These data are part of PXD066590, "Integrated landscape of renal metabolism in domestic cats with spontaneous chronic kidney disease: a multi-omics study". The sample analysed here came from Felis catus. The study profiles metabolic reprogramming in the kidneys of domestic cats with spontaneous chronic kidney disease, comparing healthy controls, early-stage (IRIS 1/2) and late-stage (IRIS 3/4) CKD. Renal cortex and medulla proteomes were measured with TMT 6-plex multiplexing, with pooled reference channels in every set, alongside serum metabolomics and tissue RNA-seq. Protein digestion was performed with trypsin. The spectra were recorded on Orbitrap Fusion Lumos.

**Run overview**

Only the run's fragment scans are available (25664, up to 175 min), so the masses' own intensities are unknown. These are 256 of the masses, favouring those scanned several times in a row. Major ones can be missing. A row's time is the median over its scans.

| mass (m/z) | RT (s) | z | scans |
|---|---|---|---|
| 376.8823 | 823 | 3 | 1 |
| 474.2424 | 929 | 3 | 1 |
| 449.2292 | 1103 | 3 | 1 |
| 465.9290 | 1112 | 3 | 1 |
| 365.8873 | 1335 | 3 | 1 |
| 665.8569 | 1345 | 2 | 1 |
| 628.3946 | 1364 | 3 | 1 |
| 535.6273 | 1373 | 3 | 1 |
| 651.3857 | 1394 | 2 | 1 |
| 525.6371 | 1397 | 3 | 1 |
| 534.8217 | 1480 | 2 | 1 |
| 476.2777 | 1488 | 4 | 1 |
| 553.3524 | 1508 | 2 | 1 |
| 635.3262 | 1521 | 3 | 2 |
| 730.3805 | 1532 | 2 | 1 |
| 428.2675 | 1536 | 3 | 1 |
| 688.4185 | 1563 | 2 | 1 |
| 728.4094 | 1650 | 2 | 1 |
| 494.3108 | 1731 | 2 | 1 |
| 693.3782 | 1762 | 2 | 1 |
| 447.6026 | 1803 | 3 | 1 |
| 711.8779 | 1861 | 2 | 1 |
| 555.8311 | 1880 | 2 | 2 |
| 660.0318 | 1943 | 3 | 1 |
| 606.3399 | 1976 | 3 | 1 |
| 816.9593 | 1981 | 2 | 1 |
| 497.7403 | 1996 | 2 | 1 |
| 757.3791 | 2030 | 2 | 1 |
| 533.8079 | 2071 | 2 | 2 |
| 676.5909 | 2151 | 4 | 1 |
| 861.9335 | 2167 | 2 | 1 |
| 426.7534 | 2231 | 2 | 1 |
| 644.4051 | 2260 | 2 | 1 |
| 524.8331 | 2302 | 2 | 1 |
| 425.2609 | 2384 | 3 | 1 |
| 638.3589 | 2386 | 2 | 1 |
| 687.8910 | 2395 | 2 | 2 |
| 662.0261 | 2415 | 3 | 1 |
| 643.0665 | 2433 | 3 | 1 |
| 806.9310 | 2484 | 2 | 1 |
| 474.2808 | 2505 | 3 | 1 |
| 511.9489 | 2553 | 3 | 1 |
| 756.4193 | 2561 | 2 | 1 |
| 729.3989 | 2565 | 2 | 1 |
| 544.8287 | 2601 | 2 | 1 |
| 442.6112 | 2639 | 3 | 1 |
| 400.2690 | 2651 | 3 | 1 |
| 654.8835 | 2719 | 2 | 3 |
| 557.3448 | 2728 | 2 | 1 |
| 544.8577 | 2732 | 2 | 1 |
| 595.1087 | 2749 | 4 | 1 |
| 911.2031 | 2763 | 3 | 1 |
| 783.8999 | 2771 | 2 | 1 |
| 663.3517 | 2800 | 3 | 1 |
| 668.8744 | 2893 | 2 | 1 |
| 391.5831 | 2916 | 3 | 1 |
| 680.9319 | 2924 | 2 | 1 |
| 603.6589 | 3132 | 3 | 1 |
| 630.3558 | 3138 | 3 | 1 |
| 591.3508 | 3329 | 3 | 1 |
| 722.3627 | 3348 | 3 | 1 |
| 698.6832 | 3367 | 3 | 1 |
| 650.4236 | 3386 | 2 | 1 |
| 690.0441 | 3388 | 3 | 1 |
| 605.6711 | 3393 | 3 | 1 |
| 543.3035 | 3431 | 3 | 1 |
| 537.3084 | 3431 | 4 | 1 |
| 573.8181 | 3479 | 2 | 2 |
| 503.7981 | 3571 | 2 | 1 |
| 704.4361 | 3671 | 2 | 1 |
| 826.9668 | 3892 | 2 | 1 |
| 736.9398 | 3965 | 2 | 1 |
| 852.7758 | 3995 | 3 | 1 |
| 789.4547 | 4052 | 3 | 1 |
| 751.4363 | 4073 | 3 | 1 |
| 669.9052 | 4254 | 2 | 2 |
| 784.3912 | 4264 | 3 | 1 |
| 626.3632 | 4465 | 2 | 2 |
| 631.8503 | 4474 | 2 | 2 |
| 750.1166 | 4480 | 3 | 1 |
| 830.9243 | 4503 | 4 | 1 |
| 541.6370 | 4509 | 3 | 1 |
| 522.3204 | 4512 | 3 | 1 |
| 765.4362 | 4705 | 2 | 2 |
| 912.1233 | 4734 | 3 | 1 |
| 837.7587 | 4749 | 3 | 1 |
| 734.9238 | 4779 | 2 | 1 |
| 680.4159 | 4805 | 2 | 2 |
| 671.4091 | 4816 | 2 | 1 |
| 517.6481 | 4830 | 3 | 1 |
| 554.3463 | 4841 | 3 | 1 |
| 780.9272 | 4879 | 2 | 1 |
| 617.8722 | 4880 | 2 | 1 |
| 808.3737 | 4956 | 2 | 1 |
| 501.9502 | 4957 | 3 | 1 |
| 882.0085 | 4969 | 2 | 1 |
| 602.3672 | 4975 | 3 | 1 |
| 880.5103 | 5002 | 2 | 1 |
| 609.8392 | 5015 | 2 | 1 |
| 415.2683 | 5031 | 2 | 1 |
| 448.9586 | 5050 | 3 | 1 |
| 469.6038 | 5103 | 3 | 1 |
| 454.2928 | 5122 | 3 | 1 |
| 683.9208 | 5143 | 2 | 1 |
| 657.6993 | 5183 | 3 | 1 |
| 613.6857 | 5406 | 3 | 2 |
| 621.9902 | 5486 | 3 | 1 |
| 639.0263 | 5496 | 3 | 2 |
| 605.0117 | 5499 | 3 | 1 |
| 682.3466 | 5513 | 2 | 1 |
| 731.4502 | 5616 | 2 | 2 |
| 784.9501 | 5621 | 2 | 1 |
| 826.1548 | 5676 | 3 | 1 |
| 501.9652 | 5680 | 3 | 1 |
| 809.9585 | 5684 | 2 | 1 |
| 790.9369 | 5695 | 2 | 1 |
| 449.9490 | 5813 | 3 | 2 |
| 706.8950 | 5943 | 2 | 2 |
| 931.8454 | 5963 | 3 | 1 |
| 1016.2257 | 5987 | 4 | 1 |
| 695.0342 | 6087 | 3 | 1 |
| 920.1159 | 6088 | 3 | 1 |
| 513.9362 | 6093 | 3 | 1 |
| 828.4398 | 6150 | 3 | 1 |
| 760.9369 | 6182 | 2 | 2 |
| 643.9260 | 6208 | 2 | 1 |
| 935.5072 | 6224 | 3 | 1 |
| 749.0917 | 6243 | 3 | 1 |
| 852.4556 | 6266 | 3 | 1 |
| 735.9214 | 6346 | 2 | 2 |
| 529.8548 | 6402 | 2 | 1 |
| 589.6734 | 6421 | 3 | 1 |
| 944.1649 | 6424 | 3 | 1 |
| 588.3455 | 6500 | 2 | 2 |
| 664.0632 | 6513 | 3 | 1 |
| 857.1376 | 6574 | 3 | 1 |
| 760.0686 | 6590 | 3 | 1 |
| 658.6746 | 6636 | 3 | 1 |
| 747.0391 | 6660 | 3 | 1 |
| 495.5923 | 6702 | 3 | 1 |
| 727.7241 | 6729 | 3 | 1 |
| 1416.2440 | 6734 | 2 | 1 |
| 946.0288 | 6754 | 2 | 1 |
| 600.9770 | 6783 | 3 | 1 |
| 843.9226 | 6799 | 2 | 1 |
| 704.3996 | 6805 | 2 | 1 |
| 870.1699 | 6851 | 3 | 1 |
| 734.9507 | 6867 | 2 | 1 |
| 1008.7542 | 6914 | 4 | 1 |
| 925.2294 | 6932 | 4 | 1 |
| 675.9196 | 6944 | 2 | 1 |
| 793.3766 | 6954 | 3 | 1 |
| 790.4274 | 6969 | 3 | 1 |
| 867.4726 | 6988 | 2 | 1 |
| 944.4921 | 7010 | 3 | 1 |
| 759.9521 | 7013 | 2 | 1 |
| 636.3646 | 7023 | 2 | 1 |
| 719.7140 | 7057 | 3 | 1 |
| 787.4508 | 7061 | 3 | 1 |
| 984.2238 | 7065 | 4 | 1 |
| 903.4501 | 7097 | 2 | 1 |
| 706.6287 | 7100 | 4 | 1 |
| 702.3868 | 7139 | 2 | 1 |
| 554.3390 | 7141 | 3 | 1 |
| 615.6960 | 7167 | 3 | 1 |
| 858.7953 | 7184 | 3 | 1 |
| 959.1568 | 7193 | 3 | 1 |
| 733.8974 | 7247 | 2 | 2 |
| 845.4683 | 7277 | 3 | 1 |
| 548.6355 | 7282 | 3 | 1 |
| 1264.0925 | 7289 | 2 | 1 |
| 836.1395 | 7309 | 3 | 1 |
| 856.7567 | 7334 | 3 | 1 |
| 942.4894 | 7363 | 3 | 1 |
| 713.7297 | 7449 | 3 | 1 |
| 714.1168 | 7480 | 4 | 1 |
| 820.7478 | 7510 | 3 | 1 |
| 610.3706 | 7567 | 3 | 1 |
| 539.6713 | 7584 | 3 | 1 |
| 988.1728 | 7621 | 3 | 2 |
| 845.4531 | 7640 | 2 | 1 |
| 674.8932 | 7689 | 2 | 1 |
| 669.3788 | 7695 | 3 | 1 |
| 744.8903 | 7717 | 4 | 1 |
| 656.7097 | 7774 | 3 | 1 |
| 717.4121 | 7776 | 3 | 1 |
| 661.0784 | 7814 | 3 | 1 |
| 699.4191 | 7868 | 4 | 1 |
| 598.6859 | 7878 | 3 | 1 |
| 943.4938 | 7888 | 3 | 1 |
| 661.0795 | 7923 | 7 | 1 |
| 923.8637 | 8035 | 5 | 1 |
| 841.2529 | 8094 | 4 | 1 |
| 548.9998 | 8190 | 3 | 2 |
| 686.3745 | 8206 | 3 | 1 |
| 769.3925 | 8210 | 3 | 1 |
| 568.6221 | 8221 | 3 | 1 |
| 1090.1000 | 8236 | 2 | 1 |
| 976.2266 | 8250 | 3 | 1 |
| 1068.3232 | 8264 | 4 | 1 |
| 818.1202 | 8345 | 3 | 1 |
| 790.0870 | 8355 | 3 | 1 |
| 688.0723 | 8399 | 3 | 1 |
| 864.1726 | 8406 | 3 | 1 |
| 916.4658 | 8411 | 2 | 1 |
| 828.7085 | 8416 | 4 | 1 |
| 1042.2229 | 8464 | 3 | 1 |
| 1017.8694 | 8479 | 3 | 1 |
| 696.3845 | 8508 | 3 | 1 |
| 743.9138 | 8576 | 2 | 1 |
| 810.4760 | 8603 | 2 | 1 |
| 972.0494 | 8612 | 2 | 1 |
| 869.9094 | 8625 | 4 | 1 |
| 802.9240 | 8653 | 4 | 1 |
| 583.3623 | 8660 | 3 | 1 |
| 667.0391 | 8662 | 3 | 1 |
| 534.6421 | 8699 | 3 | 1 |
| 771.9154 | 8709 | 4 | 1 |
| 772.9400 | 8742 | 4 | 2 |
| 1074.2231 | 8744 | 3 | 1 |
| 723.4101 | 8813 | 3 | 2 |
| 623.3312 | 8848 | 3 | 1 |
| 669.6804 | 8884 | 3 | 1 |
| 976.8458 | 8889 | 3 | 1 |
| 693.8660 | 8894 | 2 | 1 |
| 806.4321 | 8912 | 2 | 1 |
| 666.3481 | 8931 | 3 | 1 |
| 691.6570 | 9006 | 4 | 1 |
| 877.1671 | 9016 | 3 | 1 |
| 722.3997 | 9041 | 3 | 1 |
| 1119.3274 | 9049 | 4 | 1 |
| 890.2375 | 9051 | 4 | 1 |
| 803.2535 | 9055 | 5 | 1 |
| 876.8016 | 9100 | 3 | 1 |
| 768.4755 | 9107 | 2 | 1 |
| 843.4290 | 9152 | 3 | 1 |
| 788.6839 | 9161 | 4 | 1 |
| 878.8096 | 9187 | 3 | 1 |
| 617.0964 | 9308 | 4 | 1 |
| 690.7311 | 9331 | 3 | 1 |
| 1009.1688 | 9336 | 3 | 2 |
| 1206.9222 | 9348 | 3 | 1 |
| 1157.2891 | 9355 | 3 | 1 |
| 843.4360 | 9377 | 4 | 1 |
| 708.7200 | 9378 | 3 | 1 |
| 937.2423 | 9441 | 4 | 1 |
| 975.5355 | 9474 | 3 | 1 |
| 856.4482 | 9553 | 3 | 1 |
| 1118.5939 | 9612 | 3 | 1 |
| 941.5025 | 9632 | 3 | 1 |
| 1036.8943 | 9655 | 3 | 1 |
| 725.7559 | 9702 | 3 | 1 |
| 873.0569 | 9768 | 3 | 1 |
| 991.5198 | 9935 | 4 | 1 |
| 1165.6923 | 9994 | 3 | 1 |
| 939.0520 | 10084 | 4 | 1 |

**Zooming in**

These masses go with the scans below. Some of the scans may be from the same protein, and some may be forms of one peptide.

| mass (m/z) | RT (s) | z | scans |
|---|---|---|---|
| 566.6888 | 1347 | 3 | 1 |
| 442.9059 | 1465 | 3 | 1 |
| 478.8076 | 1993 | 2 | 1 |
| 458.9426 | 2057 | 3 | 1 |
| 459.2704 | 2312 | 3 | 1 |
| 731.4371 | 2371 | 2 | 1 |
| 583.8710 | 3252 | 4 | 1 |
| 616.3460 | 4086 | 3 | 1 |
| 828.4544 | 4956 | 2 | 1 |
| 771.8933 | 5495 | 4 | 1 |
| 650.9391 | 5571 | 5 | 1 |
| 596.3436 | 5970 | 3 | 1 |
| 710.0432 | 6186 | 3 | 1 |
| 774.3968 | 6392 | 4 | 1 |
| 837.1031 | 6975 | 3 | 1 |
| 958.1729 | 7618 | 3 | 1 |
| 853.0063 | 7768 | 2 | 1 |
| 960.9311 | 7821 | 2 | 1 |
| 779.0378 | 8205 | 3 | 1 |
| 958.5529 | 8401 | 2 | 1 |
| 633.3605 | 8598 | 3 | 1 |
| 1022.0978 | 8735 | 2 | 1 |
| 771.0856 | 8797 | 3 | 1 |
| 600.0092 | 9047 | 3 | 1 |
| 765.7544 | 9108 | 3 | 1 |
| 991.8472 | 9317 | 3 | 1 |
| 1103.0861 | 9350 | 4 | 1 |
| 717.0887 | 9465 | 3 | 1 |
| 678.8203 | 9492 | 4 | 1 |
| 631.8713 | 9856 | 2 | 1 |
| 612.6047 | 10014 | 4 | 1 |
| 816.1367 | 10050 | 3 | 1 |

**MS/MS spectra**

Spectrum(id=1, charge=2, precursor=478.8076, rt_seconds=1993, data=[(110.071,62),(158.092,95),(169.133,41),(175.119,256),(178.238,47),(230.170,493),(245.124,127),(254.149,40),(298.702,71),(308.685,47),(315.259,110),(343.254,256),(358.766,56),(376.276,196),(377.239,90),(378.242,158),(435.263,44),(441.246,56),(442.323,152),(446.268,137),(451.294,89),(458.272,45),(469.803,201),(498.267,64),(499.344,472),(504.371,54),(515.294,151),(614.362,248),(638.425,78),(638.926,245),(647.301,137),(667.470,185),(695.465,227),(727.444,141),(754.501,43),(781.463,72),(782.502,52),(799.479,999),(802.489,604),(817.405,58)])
Call: [TMT6plex]-LVGSPVR (0.55); or anything else (0.45)
Protein: MAP kinase-activating death domain protein (MADD, A0ABI7YS92), if the peptide is right
Marked peaks: 158.092 y1-NH3+, 175.119 y1+, 230.170 tag ion, 315.259 a1+, 343.254 b1+, 441.246 y4-NH3+, 442.323 b2+, 458.272 y4+, 469.803 prec-H2O++, 498.267 y5-NH3+, 499.344 b3+, 515.294 y5+, 614.362 y6+, 754.501 a6+, 782.502 b6+

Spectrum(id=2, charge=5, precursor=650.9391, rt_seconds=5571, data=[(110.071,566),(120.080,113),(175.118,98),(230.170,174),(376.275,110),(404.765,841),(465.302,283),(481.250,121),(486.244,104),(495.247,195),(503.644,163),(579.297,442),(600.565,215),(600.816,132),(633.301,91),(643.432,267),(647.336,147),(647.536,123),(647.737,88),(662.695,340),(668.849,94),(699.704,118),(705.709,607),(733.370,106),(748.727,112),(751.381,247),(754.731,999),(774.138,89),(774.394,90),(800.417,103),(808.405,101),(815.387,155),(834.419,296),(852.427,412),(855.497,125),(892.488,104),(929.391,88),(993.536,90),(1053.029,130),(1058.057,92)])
Call: [TMT6plex]-AYDATTHFETTC[Carbamidomethyl]DDIK[TMT6plex]DIYK[TMT6plex]R (0.99)
Protein: Rab GDP dissociation inhibitor (GDI2, A0ABI7Y7N5)
Marked peaks: 110.071 imm H, 120.080 imm F, 175.118 y1+, 230.170 tag ion, 404.765 y4++, 465.302 y7+++, 486.244 b7-H2O++, 495.247 b7++, 503.644 y8+++, 579.297 b3+, 633.301 b9++, 647.336 prec-H2O^5, 647.536 prec-NH3^5, 647.737 prec-NH3^5 isotope, 662.695 y12+++, 705.709 y13+++, 733.370 b5-H2O+, 751.381 b5+, 754.731 y14+++, 800.417 y15+++, 834.419 b6-H2O+, 852.427 b6+, 892.488 y10++, 929.391 b14++, 993.536 y12++, 1058.057 y13++

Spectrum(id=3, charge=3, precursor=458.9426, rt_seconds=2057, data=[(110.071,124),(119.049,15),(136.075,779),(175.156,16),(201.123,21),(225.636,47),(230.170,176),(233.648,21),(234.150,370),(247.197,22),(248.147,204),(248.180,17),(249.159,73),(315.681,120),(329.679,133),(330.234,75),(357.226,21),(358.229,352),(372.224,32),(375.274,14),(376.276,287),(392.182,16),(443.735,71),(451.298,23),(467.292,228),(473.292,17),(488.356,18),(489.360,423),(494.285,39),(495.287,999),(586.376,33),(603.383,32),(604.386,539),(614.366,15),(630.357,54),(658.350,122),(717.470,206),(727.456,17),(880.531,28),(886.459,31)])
Call: [TMT6plex]-QHYIDLK[TMT6plex] (0.99)
Protein: Nucleoside diphosphate kinase (NME2, A0ABI7Y4P9)
Marked peaks: 110.071 imm H, 136.075 imm Y, 230.170 tag ion, 248.147 b2++, 329.679 b3++, 330.234 a1+, 358.229 b1+, 376.276 y1+, 392.182 internal YID, 443.735 b5++, 467.292 a2+, 489.360 y2+, 495.287 b2+, 586.376 y3-H2O+, 604.386 y3+, 630.357 a3+, 658.350 b3+, 717.470 y4+, 880.531 y5+, 886.459 b5+

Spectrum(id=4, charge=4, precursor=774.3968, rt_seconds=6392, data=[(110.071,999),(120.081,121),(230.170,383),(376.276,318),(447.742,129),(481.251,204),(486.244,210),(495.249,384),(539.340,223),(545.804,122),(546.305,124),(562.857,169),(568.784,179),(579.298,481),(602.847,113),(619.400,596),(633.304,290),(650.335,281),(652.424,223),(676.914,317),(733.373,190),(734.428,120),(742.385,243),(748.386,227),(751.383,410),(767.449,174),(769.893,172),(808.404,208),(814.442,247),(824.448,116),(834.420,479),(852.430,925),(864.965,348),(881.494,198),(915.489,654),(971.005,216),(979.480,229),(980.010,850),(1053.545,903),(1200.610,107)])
Relative to scan 2, this peptide measures about 156.10 Da lighter. The peaks in common include that scan's b3+, b5+, b6+, b7++ and b9++. Shifted by that mass, divided by the ion's charge: that scan's y10++ to 814.442 (y9++ here), y12++ to 915.489 (y11++ here), y13++ to 980.010 (y12++ here), y15+++ to 748.386 (y14+++ here).
Call: [TMT6plex]-AYDATTHFETTC[Carbamidomethyl]DDIK[TMT6plex]DIYK[TMT6plex] (0.99)
Protein: Rab GDP dissociation inhibitor (GDI2, A0ABI7Y7N5)
Marked peaks: 110.071 imm H, 120.081 imm F, 230.170 tag ion, 376.276 y1+, 486.244 b7-H2O++, 495.249 b7++, 539.340 y2+, 562.857 y5++, 568.784 b8++, 579.298 b3+, 619.400 y6++, 633.304 b9++, 650.335 b4+, 652.424 y3+, 676.914 y7++, 733.373 b5-H2O+, 734.428 y8++, 748.386 y14+++, 751.383 b5+, 767.449 y4+, 769.893 prec-H2O++++, 814.442 y9++, 834.420 b6-H2O+, 852.430 b6+, 864.965 y10++, 915.489 y11++, 971.005 y12-H2O++, 980.010 y12++, 1053.545 y13++

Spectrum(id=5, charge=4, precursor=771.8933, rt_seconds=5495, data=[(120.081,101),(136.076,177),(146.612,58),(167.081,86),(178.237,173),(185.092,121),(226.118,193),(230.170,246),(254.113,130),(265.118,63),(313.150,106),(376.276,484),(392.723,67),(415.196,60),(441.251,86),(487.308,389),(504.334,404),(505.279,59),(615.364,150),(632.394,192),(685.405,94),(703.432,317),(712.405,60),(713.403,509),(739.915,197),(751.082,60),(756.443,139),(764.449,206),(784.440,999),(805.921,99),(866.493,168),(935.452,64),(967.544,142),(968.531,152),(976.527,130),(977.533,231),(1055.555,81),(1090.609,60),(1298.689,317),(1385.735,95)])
Call: [TMT6plex]-LGSPEAPSSSSTGSPQSPSFTYAQQK[TMT6plex] (0.99)
Protein: Zyxin (ZYX, A0ABI7YCF8)
Marked peaks: 120.081 imm F, 136.076 imm Y, 167.081 internal SP-H2O, 185.092 internal SP, 226.118 internal PQ, 230.170 tag ion, 265.118 internal TY, 313.150 internal SPQ, 376.276 y1+, 487.308 b3+, 504.334 y2+, 615.364 y3-NH3+, 632.394 y3+, 685.405 a5+, 703.432 y4+, 713.403 b5+, 756.443 a6+, 784.440 b6+, 805.921 y12++, 866.493 y5+, 967.544 y6+, 968.531 b8+, 1055.555 b9+, 1298.689 y9+, 1385.735 y10+

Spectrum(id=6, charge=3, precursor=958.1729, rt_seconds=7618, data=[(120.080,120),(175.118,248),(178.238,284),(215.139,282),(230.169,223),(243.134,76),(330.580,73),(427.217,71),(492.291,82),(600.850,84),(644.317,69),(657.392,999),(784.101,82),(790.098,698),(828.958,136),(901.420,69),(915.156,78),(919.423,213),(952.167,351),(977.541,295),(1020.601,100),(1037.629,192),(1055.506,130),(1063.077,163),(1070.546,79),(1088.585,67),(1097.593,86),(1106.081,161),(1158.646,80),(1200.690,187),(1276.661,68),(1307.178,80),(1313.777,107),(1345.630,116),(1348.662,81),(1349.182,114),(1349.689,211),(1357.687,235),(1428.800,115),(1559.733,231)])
Call: EIFDSRGNPTVEVDLYTSK[TMT6plex]GLFR (0.99)
Protein: phosphopyruvate hydratase (ENO1, A0ABI8AHC4)
Marked peaks: 120.080 imm F, 175.118 y1+, 215.139 a2+, 230.169 tag ion, 243.134 b2+, 427.217 internal PTVE, 492.291 y4+, 600.850 y8++, 657.392 y9++, 828.958 y12++, 901.420 b8-H2O+, 915.156 y22+++, 919.423 b8+, 952.167 prec-H2O+++, 977.541 y15++, 1020.601 y7-NH3+, 1037.629 y7+, 1063.077 y17++, 1200.690 y8+, 1307.178 y21-NH3++, 1313.777 y9+, 1345.630 b12+, 1349.689 b22++, 1428.800 y10+, 1559.733 b14+

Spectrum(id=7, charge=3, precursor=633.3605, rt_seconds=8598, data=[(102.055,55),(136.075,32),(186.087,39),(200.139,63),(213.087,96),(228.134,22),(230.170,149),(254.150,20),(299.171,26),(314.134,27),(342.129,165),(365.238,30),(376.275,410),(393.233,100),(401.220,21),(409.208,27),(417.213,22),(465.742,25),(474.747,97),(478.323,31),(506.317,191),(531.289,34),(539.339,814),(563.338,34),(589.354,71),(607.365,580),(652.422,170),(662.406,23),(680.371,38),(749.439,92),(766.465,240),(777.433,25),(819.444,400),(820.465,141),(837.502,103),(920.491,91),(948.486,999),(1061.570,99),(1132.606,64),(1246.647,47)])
Call: [TMT6plex]-YITPDELANLYK[TMT6plex] (0.99)
Protein: phosphopyruvate hydratase (ENO1, A0ABI8AHC4)
Marked peaks: 102.055 imm E, 136.075 imm Y, 186.087 internal AN, 200.139 internal NL-CO, 213.087 internal PD, 228.134 internal NL, 230.170 tag ion, 299.171 internal LAN, 314.134 internal TPD, 342.129 internal PDE, 365.238 a1+, 376.275 y1+, 393.233 b1+, 478.323 a2+, 506.317 b2+, 539.339 y2+, 589.354 b3-H2O+, 607.365 b3+, 652.422 y3+, 749.439 y4-NH3+, 766.465 y4+, 819.444 b5+, 837.502 y5+, 920.491 a6+, 948.486 b6+, 1061.570 b7+, 1132.606 b8+, 1246.647 b9+

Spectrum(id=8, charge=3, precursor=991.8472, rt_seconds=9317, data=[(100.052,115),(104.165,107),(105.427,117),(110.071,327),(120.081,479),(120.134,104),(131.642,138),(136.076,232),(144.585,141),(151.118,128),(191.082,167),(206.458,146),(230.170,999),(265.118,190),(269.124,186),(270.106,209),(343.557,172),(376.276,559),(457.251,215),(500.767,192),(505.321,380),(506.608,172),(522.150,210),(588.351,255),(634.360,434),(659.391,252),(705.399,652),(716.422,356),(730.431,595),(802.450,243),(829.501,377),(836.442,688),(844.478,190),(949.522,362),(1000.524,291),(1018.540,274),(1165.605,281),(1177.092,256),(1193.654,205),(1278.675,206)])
Call: [TMT6plex]-GTVTAANSSFLTDGASAMLIMAEEK[TMT6plex] (0.99)
Protein: Trifunctional enzyme subunit beta, mitochondrial (HADHB, A0ABI7XL76)
Marked peaks: 120.081 imm F, 230.170 tag ion, 376.276 y1+, 505.321 y2+, 588.351 b4+, 634.360 y3+, 659.391 b5+, 705.399 y4+, 730.431 b6+, 836.442 y5+, 844.478 b7+, 949.522 y6+, 1000.524 b9-H2O+, 1018.540 b9+, 1165.605 b10+, 1193.654 y8+, 1278.675 b11+

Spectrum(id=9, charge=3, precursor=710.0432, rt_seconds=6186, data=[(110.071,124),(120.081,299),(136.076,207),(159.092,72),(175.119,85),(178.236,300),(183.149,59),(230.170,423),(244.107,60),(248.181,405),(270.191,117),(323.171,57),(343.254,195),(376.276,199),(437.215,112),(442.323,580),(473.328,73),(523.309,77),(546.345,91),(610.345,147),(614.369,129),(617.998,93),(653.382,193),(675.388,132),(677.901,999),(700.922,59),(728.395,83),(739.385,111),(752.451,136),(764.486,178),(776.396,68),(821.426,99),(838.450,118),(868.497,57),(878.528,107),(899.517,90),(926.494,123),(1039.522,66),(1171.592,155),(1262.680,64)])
Call: [TMT6plex]-IVPPQNFSNYESM[Oxidation]K[TMT6plex] (0.99)
Protein: medium-chain acyl-CoA ligase (ACSM3, A0ABI7Z0V5)
Marked peaks: 120.081 imm F, 136.076 imm Y, 230.170 tag ion, 323.171 internal PPQ, 343.254 b1+, 376.276 y1+, 437.215 internal PPQN, 442.323 b2+, 523.309 y2+, 546.345 y3-CH4SO+, 610.345 y3+, 675.388 y4-CH4SO+, 739.385 y4+, 764.486 b5+, 838.450 y5-CH4SO+, 878.528 b6+, 1039.522 y7-CH4SO+

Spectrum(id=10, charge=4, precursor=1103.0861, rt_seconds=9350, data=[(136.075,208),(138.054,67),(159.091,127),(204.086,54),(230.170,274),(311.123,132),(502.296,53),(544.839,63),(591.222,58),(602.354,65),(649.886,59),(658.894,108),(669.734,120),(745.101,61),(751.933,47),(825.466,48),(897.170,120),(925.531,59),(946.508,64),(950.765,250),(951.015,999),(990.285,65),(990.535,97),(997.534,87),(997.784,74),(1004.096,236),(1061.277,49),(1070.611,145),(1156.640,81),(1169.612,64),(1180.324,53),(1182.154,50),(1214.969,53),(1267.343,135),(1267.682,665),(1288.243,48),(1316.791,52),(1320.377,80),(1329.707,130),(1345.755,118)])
Call: [TMT6plex]-SAEK[TMT6plex]EISLWFK[TMT6plex]PEELVDYK[TMT6plex]PC[Carbamidomethyl]AFDWIYE (0.90)
Protein: Nucleoside diphosphate kinase (NME2, A0ABI7Y4P9)
Marked peaks: 136.075 imm Y, 159.091 imm W, 230.170 tag ion, 311.123 y2+, 502.296 b5++, 591.222 internal PC[Carbamidomethyl]AFD, 602.354 b7++, 649.886 b8-H2O++, 658.894 b8++, 669.734 b11+++, 745.101 b13+++, 751.933 b9++, 825.466 b10++, 897.170 b17+++, 1004.096 b11++, 1070.611 b19+++, 1267.343 b24+++, 1316.791 b8+

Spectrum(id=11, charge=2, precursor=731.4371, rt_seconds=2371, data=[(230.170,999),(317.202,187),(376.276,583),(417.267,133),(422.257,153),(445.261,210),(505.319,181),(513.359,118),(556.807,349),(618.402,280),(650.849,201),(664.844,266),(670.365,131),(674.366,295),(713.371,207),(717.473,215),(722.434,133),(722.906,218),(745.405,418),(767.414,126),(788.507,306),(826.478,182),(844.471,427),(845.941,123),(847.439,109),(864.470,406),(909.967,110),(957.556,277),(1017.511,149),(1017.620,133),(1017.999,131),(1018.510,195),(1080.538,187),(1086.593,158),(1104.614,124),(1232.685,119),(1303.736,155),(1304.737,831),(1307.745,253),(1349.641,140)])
Call: [TMT6plex]-SGATQAVLEK[TMT6plex] (0.99)
Protein: Very long-chain specific acyl-CoA dehydrogenase, mitochondrial (ACADVL, A0ABI7XMS7)
Marked peaks: 230.170 tag ion, 317.202 b1+, 376.276 y1+, 417.267 a3+, 445.261 b3+, 505.319 y2+, 618.402 y3+, 674.366 b5+, 717.473 y4+, 722.434 prec-H2O++, 745.405 b6+, 788.507 y5+, 844.471 b7+, 957.556 b8+, 1017.620 y7+, 1086.593 b9+

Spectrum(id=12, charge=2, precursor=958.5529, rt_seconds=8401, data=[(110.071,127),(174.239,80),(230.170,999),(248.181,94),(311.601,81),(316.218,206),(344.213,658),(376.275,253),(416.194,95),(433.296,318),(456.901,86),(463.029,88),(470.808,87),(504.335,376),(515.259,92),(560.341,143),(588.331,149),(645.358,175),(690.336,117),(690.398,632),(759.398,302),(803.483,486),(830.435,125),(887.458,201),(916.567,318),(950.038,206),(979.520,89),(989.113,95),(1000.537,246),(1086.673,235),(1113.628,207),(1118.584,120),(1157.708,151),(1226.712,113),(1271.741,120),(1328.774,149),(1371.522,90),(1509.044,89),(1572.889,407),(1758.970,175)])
Call: [TMT6plex]-NPFGNAGLLLGEAGK[TMT6plex] (0.99)
Protein: Very long-chain specific acyl-CoA dehydrogenase, mitochondrial (ACADVL, A0ABI7XMS7)
Marked peaks: 230.170 tag ion, 316.218 a1+, 344.213 b1+, 376.275 y1+, 416.194 internal PFGN, 433.296 y2+, 504.335 y3+, 560.341 a3+, 588.331 b3+, 645.358 b4+, 690.398 y5+, 759.398 b5+, 803.483 y6+, 830.435 b6+, 887.458 b7+, 916.567 y7+, 950.038 prec-NH3++, 1000.537 b8+, 1086.673 y9+, 1113.628 b9+, 1157.708 y10+, 1226.712 b10+, 1271.741 y11+, 1328.774 y12+, 1572.889 y14+

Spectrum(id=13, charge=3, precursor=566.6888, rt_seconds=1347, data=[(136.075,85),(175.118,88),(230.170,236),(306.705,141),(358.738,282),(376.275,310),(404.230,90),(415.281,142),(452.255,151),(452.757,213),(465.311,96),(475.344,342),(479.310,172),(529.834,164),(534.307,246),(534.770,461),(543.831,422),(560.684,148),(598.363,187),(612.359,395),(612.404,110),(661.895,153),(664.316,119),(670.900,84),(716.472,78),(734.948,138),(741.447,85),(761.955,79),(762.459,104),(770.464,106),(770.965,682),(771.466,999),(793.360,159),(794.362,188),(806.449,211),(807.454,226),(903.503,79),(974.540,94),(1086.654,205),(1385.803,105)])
Call: [TMT6plex]-K[TMT6plex]EIQEHVK[TMT6plex] (0.99)
Protein: medium-chain acyl-CoA ligase (ACSM3, A0ABI7Z0V5)
Marked peaks: 230.170 tag ion, 306.705 y3++, 358.738 b2++, 376.275 y1+, 415.281 b3++, 475.344 y2+, 479.310 b4++, 543.831 b5++, 560.684 prec-H2O+++, 612.359 b6++, 612.404 y3+, 661.895 b7++, 716.472 b2+, 741.447 y4+, 1086.654 b5+

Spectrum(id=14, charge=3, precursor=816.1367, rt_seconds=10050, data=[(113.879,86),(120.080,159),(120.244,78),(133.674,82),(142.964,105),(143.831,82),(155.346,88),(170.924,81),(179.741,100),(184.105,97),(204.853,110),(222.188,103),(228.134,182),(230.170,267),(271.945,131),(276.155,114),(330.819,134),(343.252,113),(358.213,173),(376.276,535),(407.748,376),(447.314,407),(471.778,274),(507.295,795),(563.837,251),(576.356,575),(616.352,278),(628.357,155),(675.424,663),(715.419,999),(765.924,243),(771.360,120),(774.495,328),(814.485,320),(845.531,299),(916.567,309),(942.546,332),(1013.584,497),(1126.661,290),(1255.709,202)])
Call: [TMT6plex]-SGELVVQALEQFAAVVEAK[TMT6plex] (0.99)
Protein: Very long-chain specific acyl-CoA dehydrogenase, mitochondrial (ACADVL, A0ABI7XMS7)
Marked peaks: 120.080 imm F, 228.134 internal VQ, 230.170 tag ion, 376.276 y1+, 447.314 y2+, 576.356 y3+, 616.352 b4+, 675.424 y4+, 715.419 b5+, 774.495 y5+, 814.485 b6+, 845.531 y6+, 916.567 y7+, 942.546 b7+, 1013.584 b8+, 1126.661 b9+, 1255.709 b10+

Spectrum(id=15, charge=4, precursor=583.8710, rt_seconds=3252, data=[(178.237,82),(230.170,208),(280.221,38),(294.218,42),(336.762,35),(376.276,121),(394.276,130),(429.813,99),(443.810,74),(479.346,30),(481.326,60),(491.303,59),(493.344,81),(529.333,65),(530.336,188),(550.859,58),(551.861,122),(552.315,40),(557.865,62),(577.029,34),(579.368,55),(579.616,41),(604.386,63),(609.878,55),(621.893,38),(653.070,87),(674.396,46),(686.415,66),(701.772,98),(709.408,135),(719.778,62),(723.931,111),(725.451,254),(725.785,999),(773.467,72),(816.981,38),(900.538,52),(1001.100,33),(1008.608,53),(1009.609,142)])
Call: [TMT6plex]-K[TMT6plex]LSVVEQEK[TMT6plex]IDK[TMT6plex] (0.99)
Protein: phosphopyruvate hydratase (ENO1, A0ABI8AHC4)
Marked peaks: 230.170 tag ion, 294.218 b1++, 376.276 y1+, 394.276 b3++, 443.810 b4++, 481.326 y4++, 491.303 y2+, 493.344 b5++, 557.865 b6++, 577.029 b9+++, 579.368 prec-H2O++++, 579.616 prec-NH3++++, 604.386 y3+, 609.878 y6++, 621.893 b7++, 653.070 b11+++, 674.396 y7++, 686.415 b8++, 723.931 y8++, 773.467 y9++, 816.981 y10++

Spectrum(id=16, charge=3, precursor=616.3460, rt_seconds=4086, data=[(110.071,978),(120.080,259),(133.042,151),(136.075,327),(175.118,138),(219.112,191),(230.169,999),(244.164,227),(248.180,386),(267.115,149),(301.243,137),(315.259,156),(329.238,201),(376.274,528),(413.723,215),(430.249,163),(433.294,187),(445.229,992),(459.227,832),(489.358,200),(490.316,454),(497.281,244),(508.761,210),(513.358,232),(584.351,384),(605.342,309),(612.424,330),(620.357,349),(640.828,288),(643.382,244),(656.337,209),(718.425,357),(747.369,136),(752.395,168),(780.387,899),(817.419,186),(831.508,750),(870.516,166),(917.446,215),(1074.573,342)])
Call: [TMT6plex]-IYNC[Carbamidomethyl]HVLLDNK[TMT6plex] (0.99)
Protein: CN hydrolase domain-containing protein (NIT1, A0ABI7YBL3)
Marked peaks: 110.071 imm H, 133.042 imm C(cam), 136.075 imm Y, 230.169 tag ion, 315.259 a1+, 376.274 y1+, 459.227 b5++, 490.316 y2+, 508.761 b6++, 605.342 y3+, 620.357 b3+, 718.425 y4+, 752.395 a4+, 780.387 b4+, 831.508 y5+, 917.446 b5+

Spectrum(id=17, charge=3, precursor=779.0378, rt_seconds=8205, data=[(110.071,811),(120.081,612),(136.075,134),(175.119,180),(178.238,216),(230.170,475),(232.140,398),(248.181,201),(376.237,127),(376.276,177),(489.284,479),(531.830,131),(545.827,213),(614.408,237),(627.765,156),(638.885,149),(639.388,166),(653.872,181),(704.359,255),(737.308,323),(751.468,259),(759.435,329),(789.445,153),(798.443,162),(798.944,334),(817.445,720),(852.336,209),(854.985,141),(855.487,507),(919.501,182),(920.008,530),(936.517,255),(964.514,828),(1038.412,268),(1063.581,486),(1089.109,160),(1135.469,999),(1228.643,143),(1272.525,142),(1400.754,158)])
Call: [TMT6plex]-LNC[Carbamidomethyl]SLFVHPWDMQMDGR (0.99)
Protein: 2-amino-3-carboxymuconate-6-semialdehyde decarboxylase (ACMSD, A0ABI7Y5Y0)
Marked peaks: 110.071 imm H, 120.081 imm F, 175.119 y1+, 230.170 tag ion, 232.140 y2+, 627.765 y10-H2O++, 704.359 b4+, 737.308 y6+, 789.445 a5+, 817.445 b5+, 852.336 y7+, 936.517 a6+, 964.514 b6+, 1038.412 y8+, 1063.581 b7+, 1135.469 y9+, 1272.525 y10+

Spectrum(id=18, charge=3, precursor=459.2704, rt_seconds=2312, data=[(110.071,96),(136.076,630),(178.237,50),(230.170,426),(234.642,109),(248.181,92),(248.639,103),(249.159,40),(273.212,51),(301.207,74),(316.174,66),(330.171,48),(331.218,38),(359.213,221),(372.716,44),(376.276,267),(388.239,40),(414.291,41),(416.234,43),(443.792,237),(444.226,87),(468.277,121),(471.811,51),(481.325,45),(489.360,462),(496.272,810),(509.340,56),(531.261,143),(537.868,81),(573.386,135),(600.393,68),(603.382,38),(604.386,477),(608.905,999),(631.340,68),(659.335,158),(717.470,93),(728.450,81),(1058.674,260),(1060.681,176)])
Against scan 3, this peptide measures about 0.98 Da heavier. The peaks in common include scan 3's y1+, y2+, y3+ and y4+. Shifted by that mass, divided by the ion's charge: that scan's b1+ to 359.213, b2+ to 496.272, b2++ to 248.639, b3+ to 659.335, b3++ to 330.171.
Call: [TMT6plex]-Q[Deamidated]HYIDLK[TMT6plex] (0.99)
Protein: Nucleoside diphosphate kinase (NME2, A0ABI7Y4P9)
Marked peaks: 110.071 imm H, 136.076 imm Y, 230.170 tag ion, 248.639 b2++, 330.171 b3++, 331.218 a1+, 359.213 b1+, 376.276 y1+, 444.226 b5++, 468.277 a2+, 489.360 y2+, 496.272 b2+, 604.386 y3+, 631.340 a3+, 659.335 b3+, 717.470 y4+

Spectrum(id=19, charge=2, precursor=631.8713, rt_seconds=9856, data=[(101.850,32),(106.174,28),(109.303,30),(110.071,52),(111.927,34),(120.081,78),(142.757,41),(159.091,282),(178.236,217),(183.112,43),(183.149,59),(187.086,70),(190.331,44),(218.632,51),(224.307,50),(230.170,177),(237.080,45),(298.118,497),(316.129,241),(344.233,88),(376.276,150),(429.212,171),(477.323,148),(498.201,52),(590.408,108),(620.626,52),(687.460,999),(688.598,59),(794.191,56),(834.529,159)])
Call: [Acetyl]-SWLFPLTK[TMT6plex] (0.99)
Protein: VPS37 C-terminal domain-containing protein (VPS37A, A0ABI7YBE6)
Marked peaks: 120.081 imm F, 159.091 imm W, 230.170 tag ion, 298.118 b2-H2O+, 316.129 b2+, 344.233 y4++, 376.276 y1+, 429.212 b3+, 477.323 y2+, 590.408 y3+, 687.460 y4+, 834.529 y5+

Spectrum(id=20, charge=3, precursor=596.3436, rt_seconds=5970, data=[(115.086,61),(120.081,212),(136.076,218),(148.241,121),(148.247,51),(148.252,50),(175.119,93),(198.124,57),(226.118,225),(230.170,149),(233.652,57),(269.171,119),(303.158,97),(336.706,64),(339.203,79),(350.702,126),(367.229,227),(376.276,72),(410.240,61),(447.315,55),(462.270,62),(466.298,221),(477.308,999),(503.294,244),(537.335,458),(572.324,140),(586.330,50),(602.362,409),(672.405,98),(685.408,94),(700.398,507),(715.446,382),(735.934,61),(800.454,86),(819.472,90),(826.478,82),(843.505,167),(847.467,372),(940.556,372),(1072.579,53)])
Call: [TMT6plex]-HVAYFPQIVSVAAR (0.99)
Protein: Isochorismatase domain containing 2 (A0ABI7ZZQ1)
Marked peaks: 120.081 imm F, 136.076 imm Y, 175.119 y1+, 198.124 internal PQ-CO, 226.118 internal PQ, 230.170 tag ion, 233.652 b2++, 269.171 b3++, 339.203 internal PQI, 350.702 b4++, 367.229 b1+, 462.270 y9-NH3++, 466.298 b2+, 503.294 y5+, 537.335 b3+, 602.362 y6+, 672.405 a4+, 700.398 b4+, 715.446 y7+, 819.472 a5+, 826.478 y8-NH3+, 843.505 y8+, 847.467 b5+, 940.556 y9+, 1072.579 b7+

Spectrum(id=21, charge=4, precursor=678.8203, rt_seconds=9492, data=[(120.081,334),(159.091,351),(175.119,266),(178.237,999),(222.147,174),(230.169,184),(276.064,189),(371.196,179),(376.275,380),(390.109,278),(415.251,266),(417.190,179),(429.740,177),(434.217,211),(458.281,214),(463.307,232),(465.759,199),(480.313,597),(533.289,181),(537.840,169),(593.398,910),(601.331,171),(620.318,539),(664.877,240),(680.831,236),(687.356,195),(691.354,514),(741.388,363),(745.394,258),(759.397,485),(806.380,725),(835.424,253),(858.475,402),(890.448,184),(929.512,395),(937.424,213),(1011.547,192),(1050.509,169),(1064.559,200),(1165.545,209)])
Call: [TMT6plex]-GQWGTVC[Carbamidomethyl]DNLWDLMDASVVC[Carbamidomethyl]R at M+1 (0.99)
Protein: Galectin-3-binding protein (LGALS3BP, A0ABI7Y9R3)
Marked peaks: 159.091 imm W, 175.119 y1+, 230.169 tag ion, 276.064 internal C[Carbamidomethyl]D, 390.109 internal C[Carbamidomethyl]DN, 415.251 b2+, 417.190 y3-NH3+, 434.217 y3+, 533.289 y4+, 601.331 b3+, 620.318 y5+, 691.354 y6+, 741.388 b5-H2O+, 759.397 b5+, 806.380 y7+, 858.475 b6+, 937.424 y8+, 1050.509 y9+, 1165.545 y10+

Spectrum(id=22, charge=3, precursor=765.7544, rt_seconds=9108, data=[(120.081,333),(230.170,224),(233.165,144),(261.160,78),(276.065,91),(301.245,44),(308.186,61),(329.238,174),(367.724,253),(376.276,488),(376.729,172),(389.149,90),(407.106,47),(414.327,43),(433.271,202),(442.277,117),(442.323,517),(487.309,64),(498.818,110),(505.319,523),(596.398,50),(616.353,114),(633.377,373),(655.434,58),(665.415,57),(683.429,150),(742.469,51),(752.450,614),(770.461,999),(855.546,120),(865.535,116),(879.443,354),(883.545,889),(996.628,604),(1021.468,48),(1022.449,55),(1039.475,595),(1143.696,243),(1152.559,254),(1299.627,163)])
Call: [TMT6plex]-VLPGSSILFLC[Carbamidomethyl]DMQEK[TMT6plex] (0.99)
Protein: Isochorismatase domain containing 2 (A0ABI7ZZQ1)
Marked peaks: 120.081 imm F, 230.170 tag ion, 233.165 internal LF-CO, 261.160 internal LF, 276.065 internal C[Carbamidomethyl]D, 301.245 a1+, 308.186 y3-H2O++, 329.238 b1+, 376.276 y1+, 389.149 internal LC[Carbamidomethyl]D, 407.106 internal C[Carbamidomethyl]DM, 414.327 a2+, 442.323 b2+, 487.309 y2-H2O+, 505.319 y2+, 596.398 b4+, 616.353 y3-NH3+, 633.377 y3+, 655.434 a5+, 665.415 b5-H2O+, 683.429 b5+, 742.469 a6+, 752.450 b6-H2O+, 770.461 b6+, 855.546 a7+, 865.535 b7-H2O+, 879.443 y5+, 883.545 b7+, 996.628 b8+, 1021.468 y6-H2O+, 1022.449 y6-NH3+, 1039.475 y6+, 1143.696 b9+, 1152.559 y7+, 1299.627 y8+

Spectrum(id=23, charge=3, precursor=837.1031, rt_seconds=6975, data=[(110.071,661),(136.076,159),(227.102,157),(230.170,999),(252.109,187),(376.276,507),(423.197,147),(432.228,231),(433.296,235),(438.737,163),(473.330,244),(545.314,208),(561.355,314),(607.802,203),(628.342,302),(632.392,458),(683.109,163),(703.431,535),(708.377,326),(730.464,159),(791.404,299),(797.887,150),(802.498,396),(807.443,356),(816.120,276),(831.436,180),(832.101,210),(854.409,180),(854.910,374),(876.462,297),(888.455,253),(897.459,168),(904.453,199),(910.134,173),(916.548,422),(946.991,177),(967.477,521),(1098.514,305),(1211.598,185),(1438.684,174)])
Call: [TMT6plex]-SDIYVC[Carbamidomethyl]MISSAHNVAAQGK[TMT6plex] (0.99)
Protein: Rab GDP dissociation inhibitor (GDI2, A0ABI7Y7N5)
Marked peaks: 110.071 imm H, 136.076 imm Y, 230.170 tag ion, 252.109 internal HN, 376.276 y1+, 432.228 b2+, 433.296 y2+, 545.314 b3+, 561.355 y3+, 632.392 y4+, 703.431 y5+, 708.377 b4+, 802.498 y6+, 807.443 b5+, 831.436 prec-NH3+++, 854.409 b13++, 916.548 y7+, 967.477 b6+, 1098.514 b7+, 1211.598 b8+, 1438.684 b11-H2O+

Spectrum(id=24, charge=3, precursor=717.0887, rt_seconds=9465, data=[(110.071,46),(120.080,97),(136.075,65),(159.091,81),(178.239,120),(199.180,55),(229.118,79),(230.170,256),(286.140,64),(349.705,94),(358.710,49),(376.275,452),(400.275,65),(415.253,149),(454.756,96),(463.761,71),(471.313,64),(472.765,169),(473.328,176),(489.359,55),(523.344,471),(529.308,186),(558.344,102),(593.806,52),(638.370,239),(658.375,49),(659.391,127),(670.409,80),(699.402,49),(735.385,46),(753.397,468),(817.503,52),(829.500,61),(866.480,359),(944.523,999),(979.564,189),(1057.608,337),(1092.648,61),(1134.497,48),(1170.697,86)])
Call: [TMT6plex]-VAASTGIDLLLLDDFK[TMT6plex] (0.99)
Protein: Calcium uniporter protein (MCU, A0ABI7YJR0)
Marked peaks: 120.080 imm F, 229.118 internal ID, 230.170 tag ion, 286.140 internal GID, 376.275 y1+, 400.275 b2+, 471.313 b3+, 523.344 y2+, 558.344 b4+, 638.370 y3+, 659.391 b5+, 735.385 y4-H2O+, 753.397 y4+, 829.500 b7+, 866.480 y5+, 944.523 b8+, 979.564 y6+, 1057.608 b9+, 1092.648 y7+, 1170.697 b10+

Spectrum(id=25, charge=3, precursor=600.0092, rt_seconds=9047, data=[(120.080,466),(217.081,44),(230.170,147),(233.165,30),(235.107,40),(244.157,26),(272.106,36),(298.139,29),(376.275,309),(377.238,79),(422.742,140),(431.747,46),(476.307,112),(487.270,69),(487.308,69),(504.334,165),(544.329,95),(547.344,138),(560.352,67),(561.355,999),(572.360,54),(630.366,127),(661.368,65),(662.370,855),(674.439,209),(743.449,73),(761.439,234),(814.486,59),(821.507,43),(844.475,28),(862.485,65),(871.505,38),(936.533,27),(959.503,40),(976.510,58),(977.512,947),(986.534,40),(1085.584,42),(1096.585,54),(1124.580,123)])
Call: [TMT6plex]-FVADVTDFLGQK[TMT6plex] (0.99)
Protein: Galectin-3-binding protein (LGALS3BP, A0ABI7Y9R3)
Marked peaks: 120.080 imm F, 217.081 internal TD, 230.170 tag ion, 244.157 y2-NH3++, 376.275 y1+, 377.238 b1+, 476.307 b2+, 487.308 y2-NH3+, 504.334 y2+, 544.329 y3-NH3+, 547.344 b3+, 561.355 y3+, 662.370 b4+, 674.439 y4+, 761.439 b5+, 821.507 y5+, 844.475 b6-H2O+, 862.485 b6+, 936.533 y6+, 959.503 b7-H2O+, 977.512 b7+, 1096.585 a8+, 1124.580 b8+

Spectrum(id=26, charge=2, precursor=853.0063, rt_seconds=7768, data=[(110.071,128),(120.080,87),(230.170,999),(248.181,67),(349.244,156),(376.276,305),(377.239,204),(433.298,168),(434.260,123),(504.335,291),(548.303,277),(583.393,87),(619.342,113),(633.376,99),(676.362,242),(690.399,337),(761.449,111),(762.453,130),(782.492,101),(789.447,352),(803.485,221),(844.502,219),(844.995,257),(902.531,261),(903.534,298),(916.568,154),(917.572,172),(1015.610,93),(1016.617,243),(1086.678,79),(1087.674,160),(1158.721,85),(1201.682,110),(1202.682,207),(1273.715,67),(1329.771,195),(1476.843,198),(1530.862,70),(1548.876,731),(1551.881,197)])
Relative to scan 12, this peptide measures about 211.09 Da lighter. The peaks in common include scan 12's y1+, y2+, y3+, y5+, y6+, y7+ and y9+. Moved by the same mass: scan 12's b3+ to 377.239 (b1+ here), b4+ to 434.260 (b2+ here), b5+ to 548.303 (b3+ here), b6+ to 619.342 (b4+ here), b7+ to 676.362 (b5+ here).
Call: [TMT6plex]-FGNAGLLLGEAGK[TMT6plex] (0.99)
Protein: Very long-chain specific acyl-CoA dehydrogenase, mitochondrial (ACADVL, A0ABI7XMS7)
Marked peaks: 120.080 imm F, 230.170 tag ion, 349.244 a1+, 376.276 y1+, 377.239 b1+, 433.298 y2+, 434.260 b2+, 504.335 y3+, 548.303 b3+, 619.342 b4+, 633.376 y4+, 676.362 b5+, 690.399 y5+, 761.449 a6+, 789.447 b6+, 803.485 y6+, 844.502 prec-NH3++, 902.531 b7+, 903.534 b7+ isotope, 916.568 y7+, 917.572 y7+ isotope, 1015.610 b8+, 1086.678 y9+, 1201.682 b10+

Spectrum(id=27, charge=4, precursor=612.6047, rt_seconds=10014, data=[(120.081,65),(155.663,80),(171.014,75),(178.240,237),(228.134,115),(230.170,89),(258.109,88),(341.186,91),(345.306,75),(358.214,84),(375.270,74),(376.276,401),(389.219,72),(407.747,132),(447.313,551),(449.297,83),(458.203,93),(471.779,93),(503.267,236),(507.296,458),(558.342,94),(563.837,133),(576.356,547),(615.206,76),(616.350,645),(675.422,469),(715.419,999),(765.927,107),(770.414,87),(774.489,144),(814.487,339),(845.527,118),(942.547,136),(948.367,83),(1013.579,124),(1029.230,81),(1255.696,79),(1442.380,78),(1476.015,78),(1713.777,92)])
Call: [TMT6plex]-SGELVVQALEQFAAVVEAK[TMT6plex] at M+1 (0.99)
Protein: Very long-chain specific acyl-CoA dehydrogenase, mitochondrial (ACADVL, A0ABI7XMS7)
Marked peaks: 120.081 imm F, 228.134 internal VQ, 230.170 tag ion, 258.109 internal EQ, 376.276 y1+, 389.219 internal FAAV, 447.313 y2+, 503.267 b3+, 558.342 y3-H2O+, 576.356 y3+, 616.350 b4+, 675.422 y4+, 715.419 b5+, 774.489 y5+, 814.487 b6+, 845.527 y6+, 942.547 b7+, 1013.579 b8+

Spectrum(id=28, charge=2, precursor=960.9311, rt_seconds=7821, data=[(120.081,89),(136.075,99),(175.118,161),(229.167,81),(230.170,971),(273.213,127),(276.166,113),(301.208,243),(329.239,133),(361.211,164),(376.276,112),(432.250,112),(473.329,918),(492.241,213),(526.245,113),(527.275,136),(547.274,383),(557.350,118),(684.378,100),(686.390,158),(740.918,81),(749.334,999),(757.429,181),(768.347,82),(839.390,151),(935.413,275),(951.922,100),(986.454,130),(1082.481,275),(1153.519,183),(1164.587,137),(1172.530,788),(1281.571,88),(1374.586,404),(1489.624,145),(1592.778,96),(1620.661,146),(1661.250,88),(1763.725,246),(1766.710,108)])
Call: [TMT6plex]-AMDSDWFAQNYMGR (0.99)
Protein: Trifunctional enzyme subunit beta, mitochondrial (HADHB, A0ABI7XL76)
Marked peaks: 120.081 imm F, 136.075 imm Y, 175.118 y1+, 230.170 tag ion, 273.213 a1+, 301.208 b1+, 432.250 b2+, 526.245 y4+, 547.274 b3+, 749.334 b5+, 768.347 y6+, 839.390 y7+, 935.413 b6+, 951.922 prec-H2O++, 986.454 y8+, 1082.481 b7+, 1153.519 b8+, 1172.530 y9+, 1281.571 b9+, 1374.586 y11+, 1489.624 y12+, 1620.661 y13+

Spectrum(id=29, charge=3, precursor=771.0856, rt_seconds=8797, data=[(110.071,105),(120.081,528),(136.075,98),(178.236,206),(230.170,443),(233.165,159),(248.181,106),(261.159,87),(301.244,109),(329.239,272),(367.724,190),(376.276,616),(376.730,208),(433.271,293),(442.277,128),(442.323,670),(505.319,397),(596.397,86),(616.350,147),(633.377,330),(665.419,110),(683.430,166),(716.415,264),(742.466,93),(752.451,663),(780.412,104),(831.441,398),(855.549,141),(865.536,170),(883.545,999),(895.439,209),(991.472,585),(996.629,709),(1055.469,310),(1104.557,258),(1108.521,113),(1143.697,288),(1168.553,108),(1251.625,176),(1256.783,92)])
Compared with scan 22, the neutral mass is about 15.99 Da heavier. The peaks in common include scan 22's b4+, b5+, b7+, b8+, b9+, y1+, y2+ and y3+. Moved by the same mass: scan 22's y5+ to 895.439, y6+ to 1055.469, y7+ to 1168.553.
Call: [TMT6plex]-VLPGSSILFLC[Carbamidomethyl]DM[Oxidation]QEK[TMT6plex] (0.99)
Protein: Isochorismatase domain containing 2 (A0ABI7ZZQ1)
Marked peaks: 120.081 imm F, 230.170 tag ion, 233.165 internal LF-CO, 261.159 internal LF, 301.244 a1+, 329.239 b1+, 376.276 y1+, 442.323 b2+, 505.319 y2+, 596.397 b4+, 616.350 y3-NH3+, 633.377 y3+, 665.419 b5-H2O+, 683.430 b5+, 716.415 y4-CH4SO+, 752.451 b6-H2O+, 780.412 y4+, 831.441 y5-CH4SO+, 855.549 a7+, 865.536 b7-H2O+, 883.545 b7+, 895.439 y5+, 991.472 y6-CH4SO+, 996.629 b8+, 1055.469 y6+, 1104.557 y7-CH4SO+, 1143.697 b9+, 1168.553 y7+, 1251.625 y8-CH4SO+, 1256.783 b10+

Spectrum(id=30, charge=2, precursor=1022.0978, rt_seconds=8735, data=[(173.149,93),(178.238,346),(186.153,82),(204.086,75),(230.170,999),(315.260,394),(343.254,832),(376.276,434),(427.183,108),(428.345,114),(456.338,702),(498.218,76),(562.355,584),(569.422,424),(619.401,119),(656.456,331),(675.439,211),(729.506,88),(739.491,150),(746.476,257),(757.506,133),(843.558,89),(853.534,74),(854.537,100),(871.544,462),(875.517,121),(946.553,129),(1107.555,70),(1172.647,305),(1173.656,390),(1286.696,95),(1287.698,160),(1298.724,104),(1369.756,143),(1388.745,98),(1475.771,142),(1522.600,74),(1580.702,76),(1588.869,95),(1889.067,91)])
Call: [TMT6plex]-LILSTNPEAEALWK[TMT6plex] (0.99)
Protein: Galectin-3-binding protein (LGALS3BP, A0ABI7Y9R3)
Marked peaks: 230.170 tag ion, 315.260 a1+, 343.254 b1+, 376.276 y1+, 427.183 internal PEAE, 428.345 a2+, 456.338 b2+, 498.218 internal PEAEA, 562.355 y2+, 569.422 b3+, 656.456 b4+, 675.439 y3+, 729.506 a5+, 739.491 b5-H2O+, 746.476 y4+, 757.506 b5+, 853.534 b6-H2O+, 871.544 b6+, 875.517 y5+, 946.553 y6+, 1172.647 y8+, 1173.656 y8+ isotope, 1286.696 y9+

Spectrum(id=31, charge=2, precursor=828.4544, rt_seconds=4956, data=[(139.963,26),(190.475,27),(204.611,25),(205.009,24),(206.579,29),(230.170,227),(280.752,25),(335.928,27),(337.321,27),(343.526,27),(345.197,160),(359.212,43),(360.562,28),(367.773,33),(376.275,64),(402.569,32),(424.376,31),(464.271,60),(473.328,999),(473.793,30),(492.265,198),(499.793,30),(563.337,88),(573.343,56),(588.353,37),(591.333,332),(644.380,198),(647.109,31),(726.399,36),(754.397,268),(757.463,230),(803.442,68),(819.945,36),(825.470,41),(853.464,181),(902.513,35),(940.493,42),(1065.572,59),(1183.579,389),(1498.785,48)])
Call: [TMT6plex]-DFVYVSQDPK[TMT6plex] (0.99)
Protein: Trifunctional enzyme subunit beta, mitochondrial (HADHB, A0ABI7XL76)
Marked peaks: 230.170 tag ion, 345.197 b1+, 376.275 y1+, 464.271 a2+, 473.328 y2+, 492.265 b2+, 563.337 a3+, 588.353 y3+, 591.333 b3+, 726.399 a4+, 754.397 b4+, 803.442 y5+, 819.945 prec-NH3++, 825.470 a5+, 853.464 b5+, 902.513 y6+, 940.493 b6+, 1065.572 y7+, 1183.579 b8+

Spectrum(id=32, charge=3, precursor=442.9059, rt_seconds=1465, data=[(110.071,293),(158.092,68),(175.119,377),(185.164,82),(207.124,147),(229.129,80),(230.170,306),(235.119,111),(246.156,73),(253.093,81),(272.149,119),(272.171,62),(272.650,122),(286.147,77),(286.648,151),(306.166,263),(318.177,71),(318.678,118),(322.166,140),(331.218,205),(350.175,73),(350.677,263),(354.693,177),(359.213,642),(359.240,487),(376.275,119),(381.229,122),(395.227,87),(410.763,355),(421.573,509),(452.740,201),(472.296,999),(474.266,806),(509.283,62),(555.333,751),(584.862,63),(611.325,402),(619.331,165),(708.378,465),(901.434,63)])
Call: [TMT6plex]-ELM[Oxidation]PHDLAR (0.99)
Protein: Trifunctional enzyme subunit beta, mitochondrial (HADHB, A0ABI7XL76)
Marked peaks: 110.071 imm H, 158.092 y1-NH3+, 175.119 y1+, 207.124 internal PH-CO, 229.129 y2-NH3+, 230.170 tag ion, 235.119 internal PH, 246.156 y2+, 253.093 internal HD, 306.166 y5++, 331.218 a1+, 354.693 y6++, 359.213 b1+, 359.240 y3+, 421.573 prec-CH4SO+++, 472.296 b2+, 474.266 y4+, 555.333 b3-CH4SO+, 611.325 y5+, 619.331 b3+, 708.378 y6+

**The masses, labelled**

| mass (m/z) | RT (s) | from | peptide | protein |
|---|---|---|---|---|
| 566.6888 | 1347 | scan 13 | [TMT6plex]-K[TMT6plex]EIQEHVK[TMT6plex] | ACSM3 |
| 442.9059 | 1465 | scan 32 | [TMT6plex]-ELM[Oxidation]PHDLAR | HADHB |
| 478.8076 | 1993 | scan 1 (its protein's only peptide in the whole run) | [TMT6plex]-LVGSPVR (uncertain) | MADD, if the peptide is right (rests on one peptide) |
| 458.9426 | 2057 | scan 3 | [TMT6plex]-QHYIDLK[TMT6plex] | NME2 |
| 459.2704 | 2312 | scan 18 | [TMT6plex]-Q[Deamidated]HYIDLK[TMT6plex] | NME2 |
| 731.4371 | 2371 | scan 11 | [TMT6plex]-SGATQAVLEK[TMT6plex] | ACADVL |
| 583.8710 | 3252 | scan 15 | [TMT6plex]-K[TMT6plex]LSVVEQEK[TMT6plex]IDK[TMT6plex] | ENO1 |
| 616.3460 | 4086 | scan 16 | [TMT6plex]-IYNC[Carbamidomethyl]HVLLDNK[TMT6plex] | NIT1 |
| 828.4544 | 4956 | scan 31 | [TMT6plex]-DFVYVSQDPK[TMT6plex] | HADHB |
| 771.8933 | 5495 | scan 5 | [TMT6plex]-LGSPEAPSSSSTGSPQSPSFTYAQQK[TMT6plex] | ZYX |
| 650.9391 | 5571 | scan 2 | [TMT6plex]-AYDATTHFETTC[Carbamidomethyl]DDIK[TMT6plex]DIYK[TMT6plex]R | GDI2 |
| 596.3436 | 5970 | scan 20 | [TMT6plex]-HVAYFPQIVSVAAR | Isochorismatase domain containing 2 (A0ABI7ZZQ1) |
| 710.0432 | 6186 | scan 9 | [TMT6plex]-IVPPQNFSNYESM[Oxidation]K[TMT6plex] | ACSM3 |
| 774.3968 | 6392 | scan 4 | [TMT6plex]-AYDATTHFETTC[Carbamidomethyl]DDIK[TMT6plex]DIYK[TMT6plex] | GDI2 |
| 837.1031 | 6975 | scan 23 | [TMT6plex]-SDIYVC[Carbamidomethyl]MISSAHNVAAQGK[TMT6plex] | GDI2 |
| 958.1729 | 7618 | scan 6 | EIFDSRGNPTVEVDLYTSK[TMT6plex]GLFR | ENO1 |
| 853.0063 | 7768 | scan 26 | [TMT6plex]-FGNAGLLLGEAGK[TMT6plex] | ACADVL |
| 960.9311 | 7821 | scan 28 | [TMT6plex]-AMDSDWFAQNYMGR | HADHB |
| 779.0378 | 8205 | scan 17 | [TMT6plex]-LNC[Carbamidomethyl]SLFVHPWDMQMDGR | ACMSD |
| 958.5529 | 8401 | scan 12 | [TMT6plex]-NPFGNAGLLLGEAGK[TMT6plex] | ACADVL |
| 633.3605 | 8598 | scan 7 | [TMT6plex]-YITPDELANLYK[TMT6plex] | ENO1 |
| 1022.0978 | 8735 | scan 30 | [TMT6plex]-LILSTNPEAEALWK[TMT6plex] | LGALS3BP |
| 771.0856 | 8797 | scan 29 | [TMT6plex]-VLPGSSILFLC[Carbamidomethyl]DM[Oxidation]QEK[TMT6plex] | Isochorismatase domain containing 2 (A0ABI7ZZQ1) |
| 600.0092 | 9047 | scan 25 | [TMT6plex]-FVADVTDFLGQK[TMT6plex] | LGALS3BP |
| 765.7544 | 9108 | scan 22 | [TMT6plex]-VLPGSSILFLC[Carbamidomethyl]DMQEK[TMT6plex] | Isochorismatase domain containing 2 (A0ABI7ZZQ1) |
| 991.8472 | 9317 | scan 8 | [TMT6plex]-GTVTAANSSFLTDGASAMLIMAEEK[TMT6plex] | HADHB |
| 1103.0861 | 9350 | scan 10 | [TMT6plex]-SAEK[TMT6plex]EISLWFK[TMT6plex]PEELVDYK[TMT6plex]PC[Carbamidomethyl]AFDWIYE | NME2 |
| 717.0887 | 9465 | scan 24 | [TMT6plex]-VAASTGIDLLLLDDFK[TMT6plex] | MCU |
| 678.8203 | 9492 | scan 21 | [TMT6plex]-GQWGTVC[Carbamidomethyl]DNLWDLMDASVVC[Carbamidomethyl]R at M+1 | LGALS3BP |
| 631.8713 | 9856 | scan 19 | [Acetyl]-SWLFPLTK[TMT6plex] | VPS37A |
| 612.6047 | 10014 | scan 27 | [TMT6plex]-SGELVVQALEQFAAVVEAK[TMT6plex] at M+1 | ACADVL |
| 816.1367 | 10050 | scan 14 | [TMT6plex]-SGELVVQALEQFAAVVEAK[TMT6plex] | ACADVL |

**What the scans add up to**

- Scans 2, 4 and 23: 3 peptides of Rab GDP dissociation inhibitor (GDI2, A0ABI7Y7N5). These scans cover residues 330-348 and 403-423 of its 445 residues.
- Scans 3, 10 and 18: 2 peptides of Nucleoside diphosphate kinase (NME2, A0ABI7Y4P9). These scans cover residues 50-56 and 125-152 of its 152 residues.
- Scans 6, 7 and 15: 3 peptides of phosphopyruvate hydratase (ENO1, A0ABI8AHC4). These scans cover residues 10-32, 81-92 and 270-281 of its 438 residues.
- Scans 8, 28, 31 and 32: 4 peptides of Trifunctional enzyme subunit beta, mitochondrial (HADHB, A0ABI7XL76). These scans cover residues 108-116, 336-360, 374-383 and 427-440 of its 509 residues.
- Scans 9 and 13: 2 peptides of medium-chain acyl-CoA ligase (ACSM3, A0ABI7Z0V5). These scans cover residues 34-47 and 540-547 of its 586 residues.
- Scans 11, 12, 14, 26 and 27: 4 peptides of Very long-chain specific acyl-CoA dehydrogenase, mitochondrial (ACADVL, A0ABI7XMS7). These scans cover residues 42-51, 493-507 and 532-550 of its 655 residues.
- Scans 20, 22 and 29: 2 peptides of Isochorismatase domain containing 2 (A0ABI7ZZQ1). These scans cover residues 11-26 and 29-42 of its 441 residues.
- Scans 21, 25 and 30: 3 peptides of Galectin-3-binding protein (LGALS3BP, A0ABI7Y9R3). These scans cover residues 43-63, 176-189 and 507-518 of its 562 residues.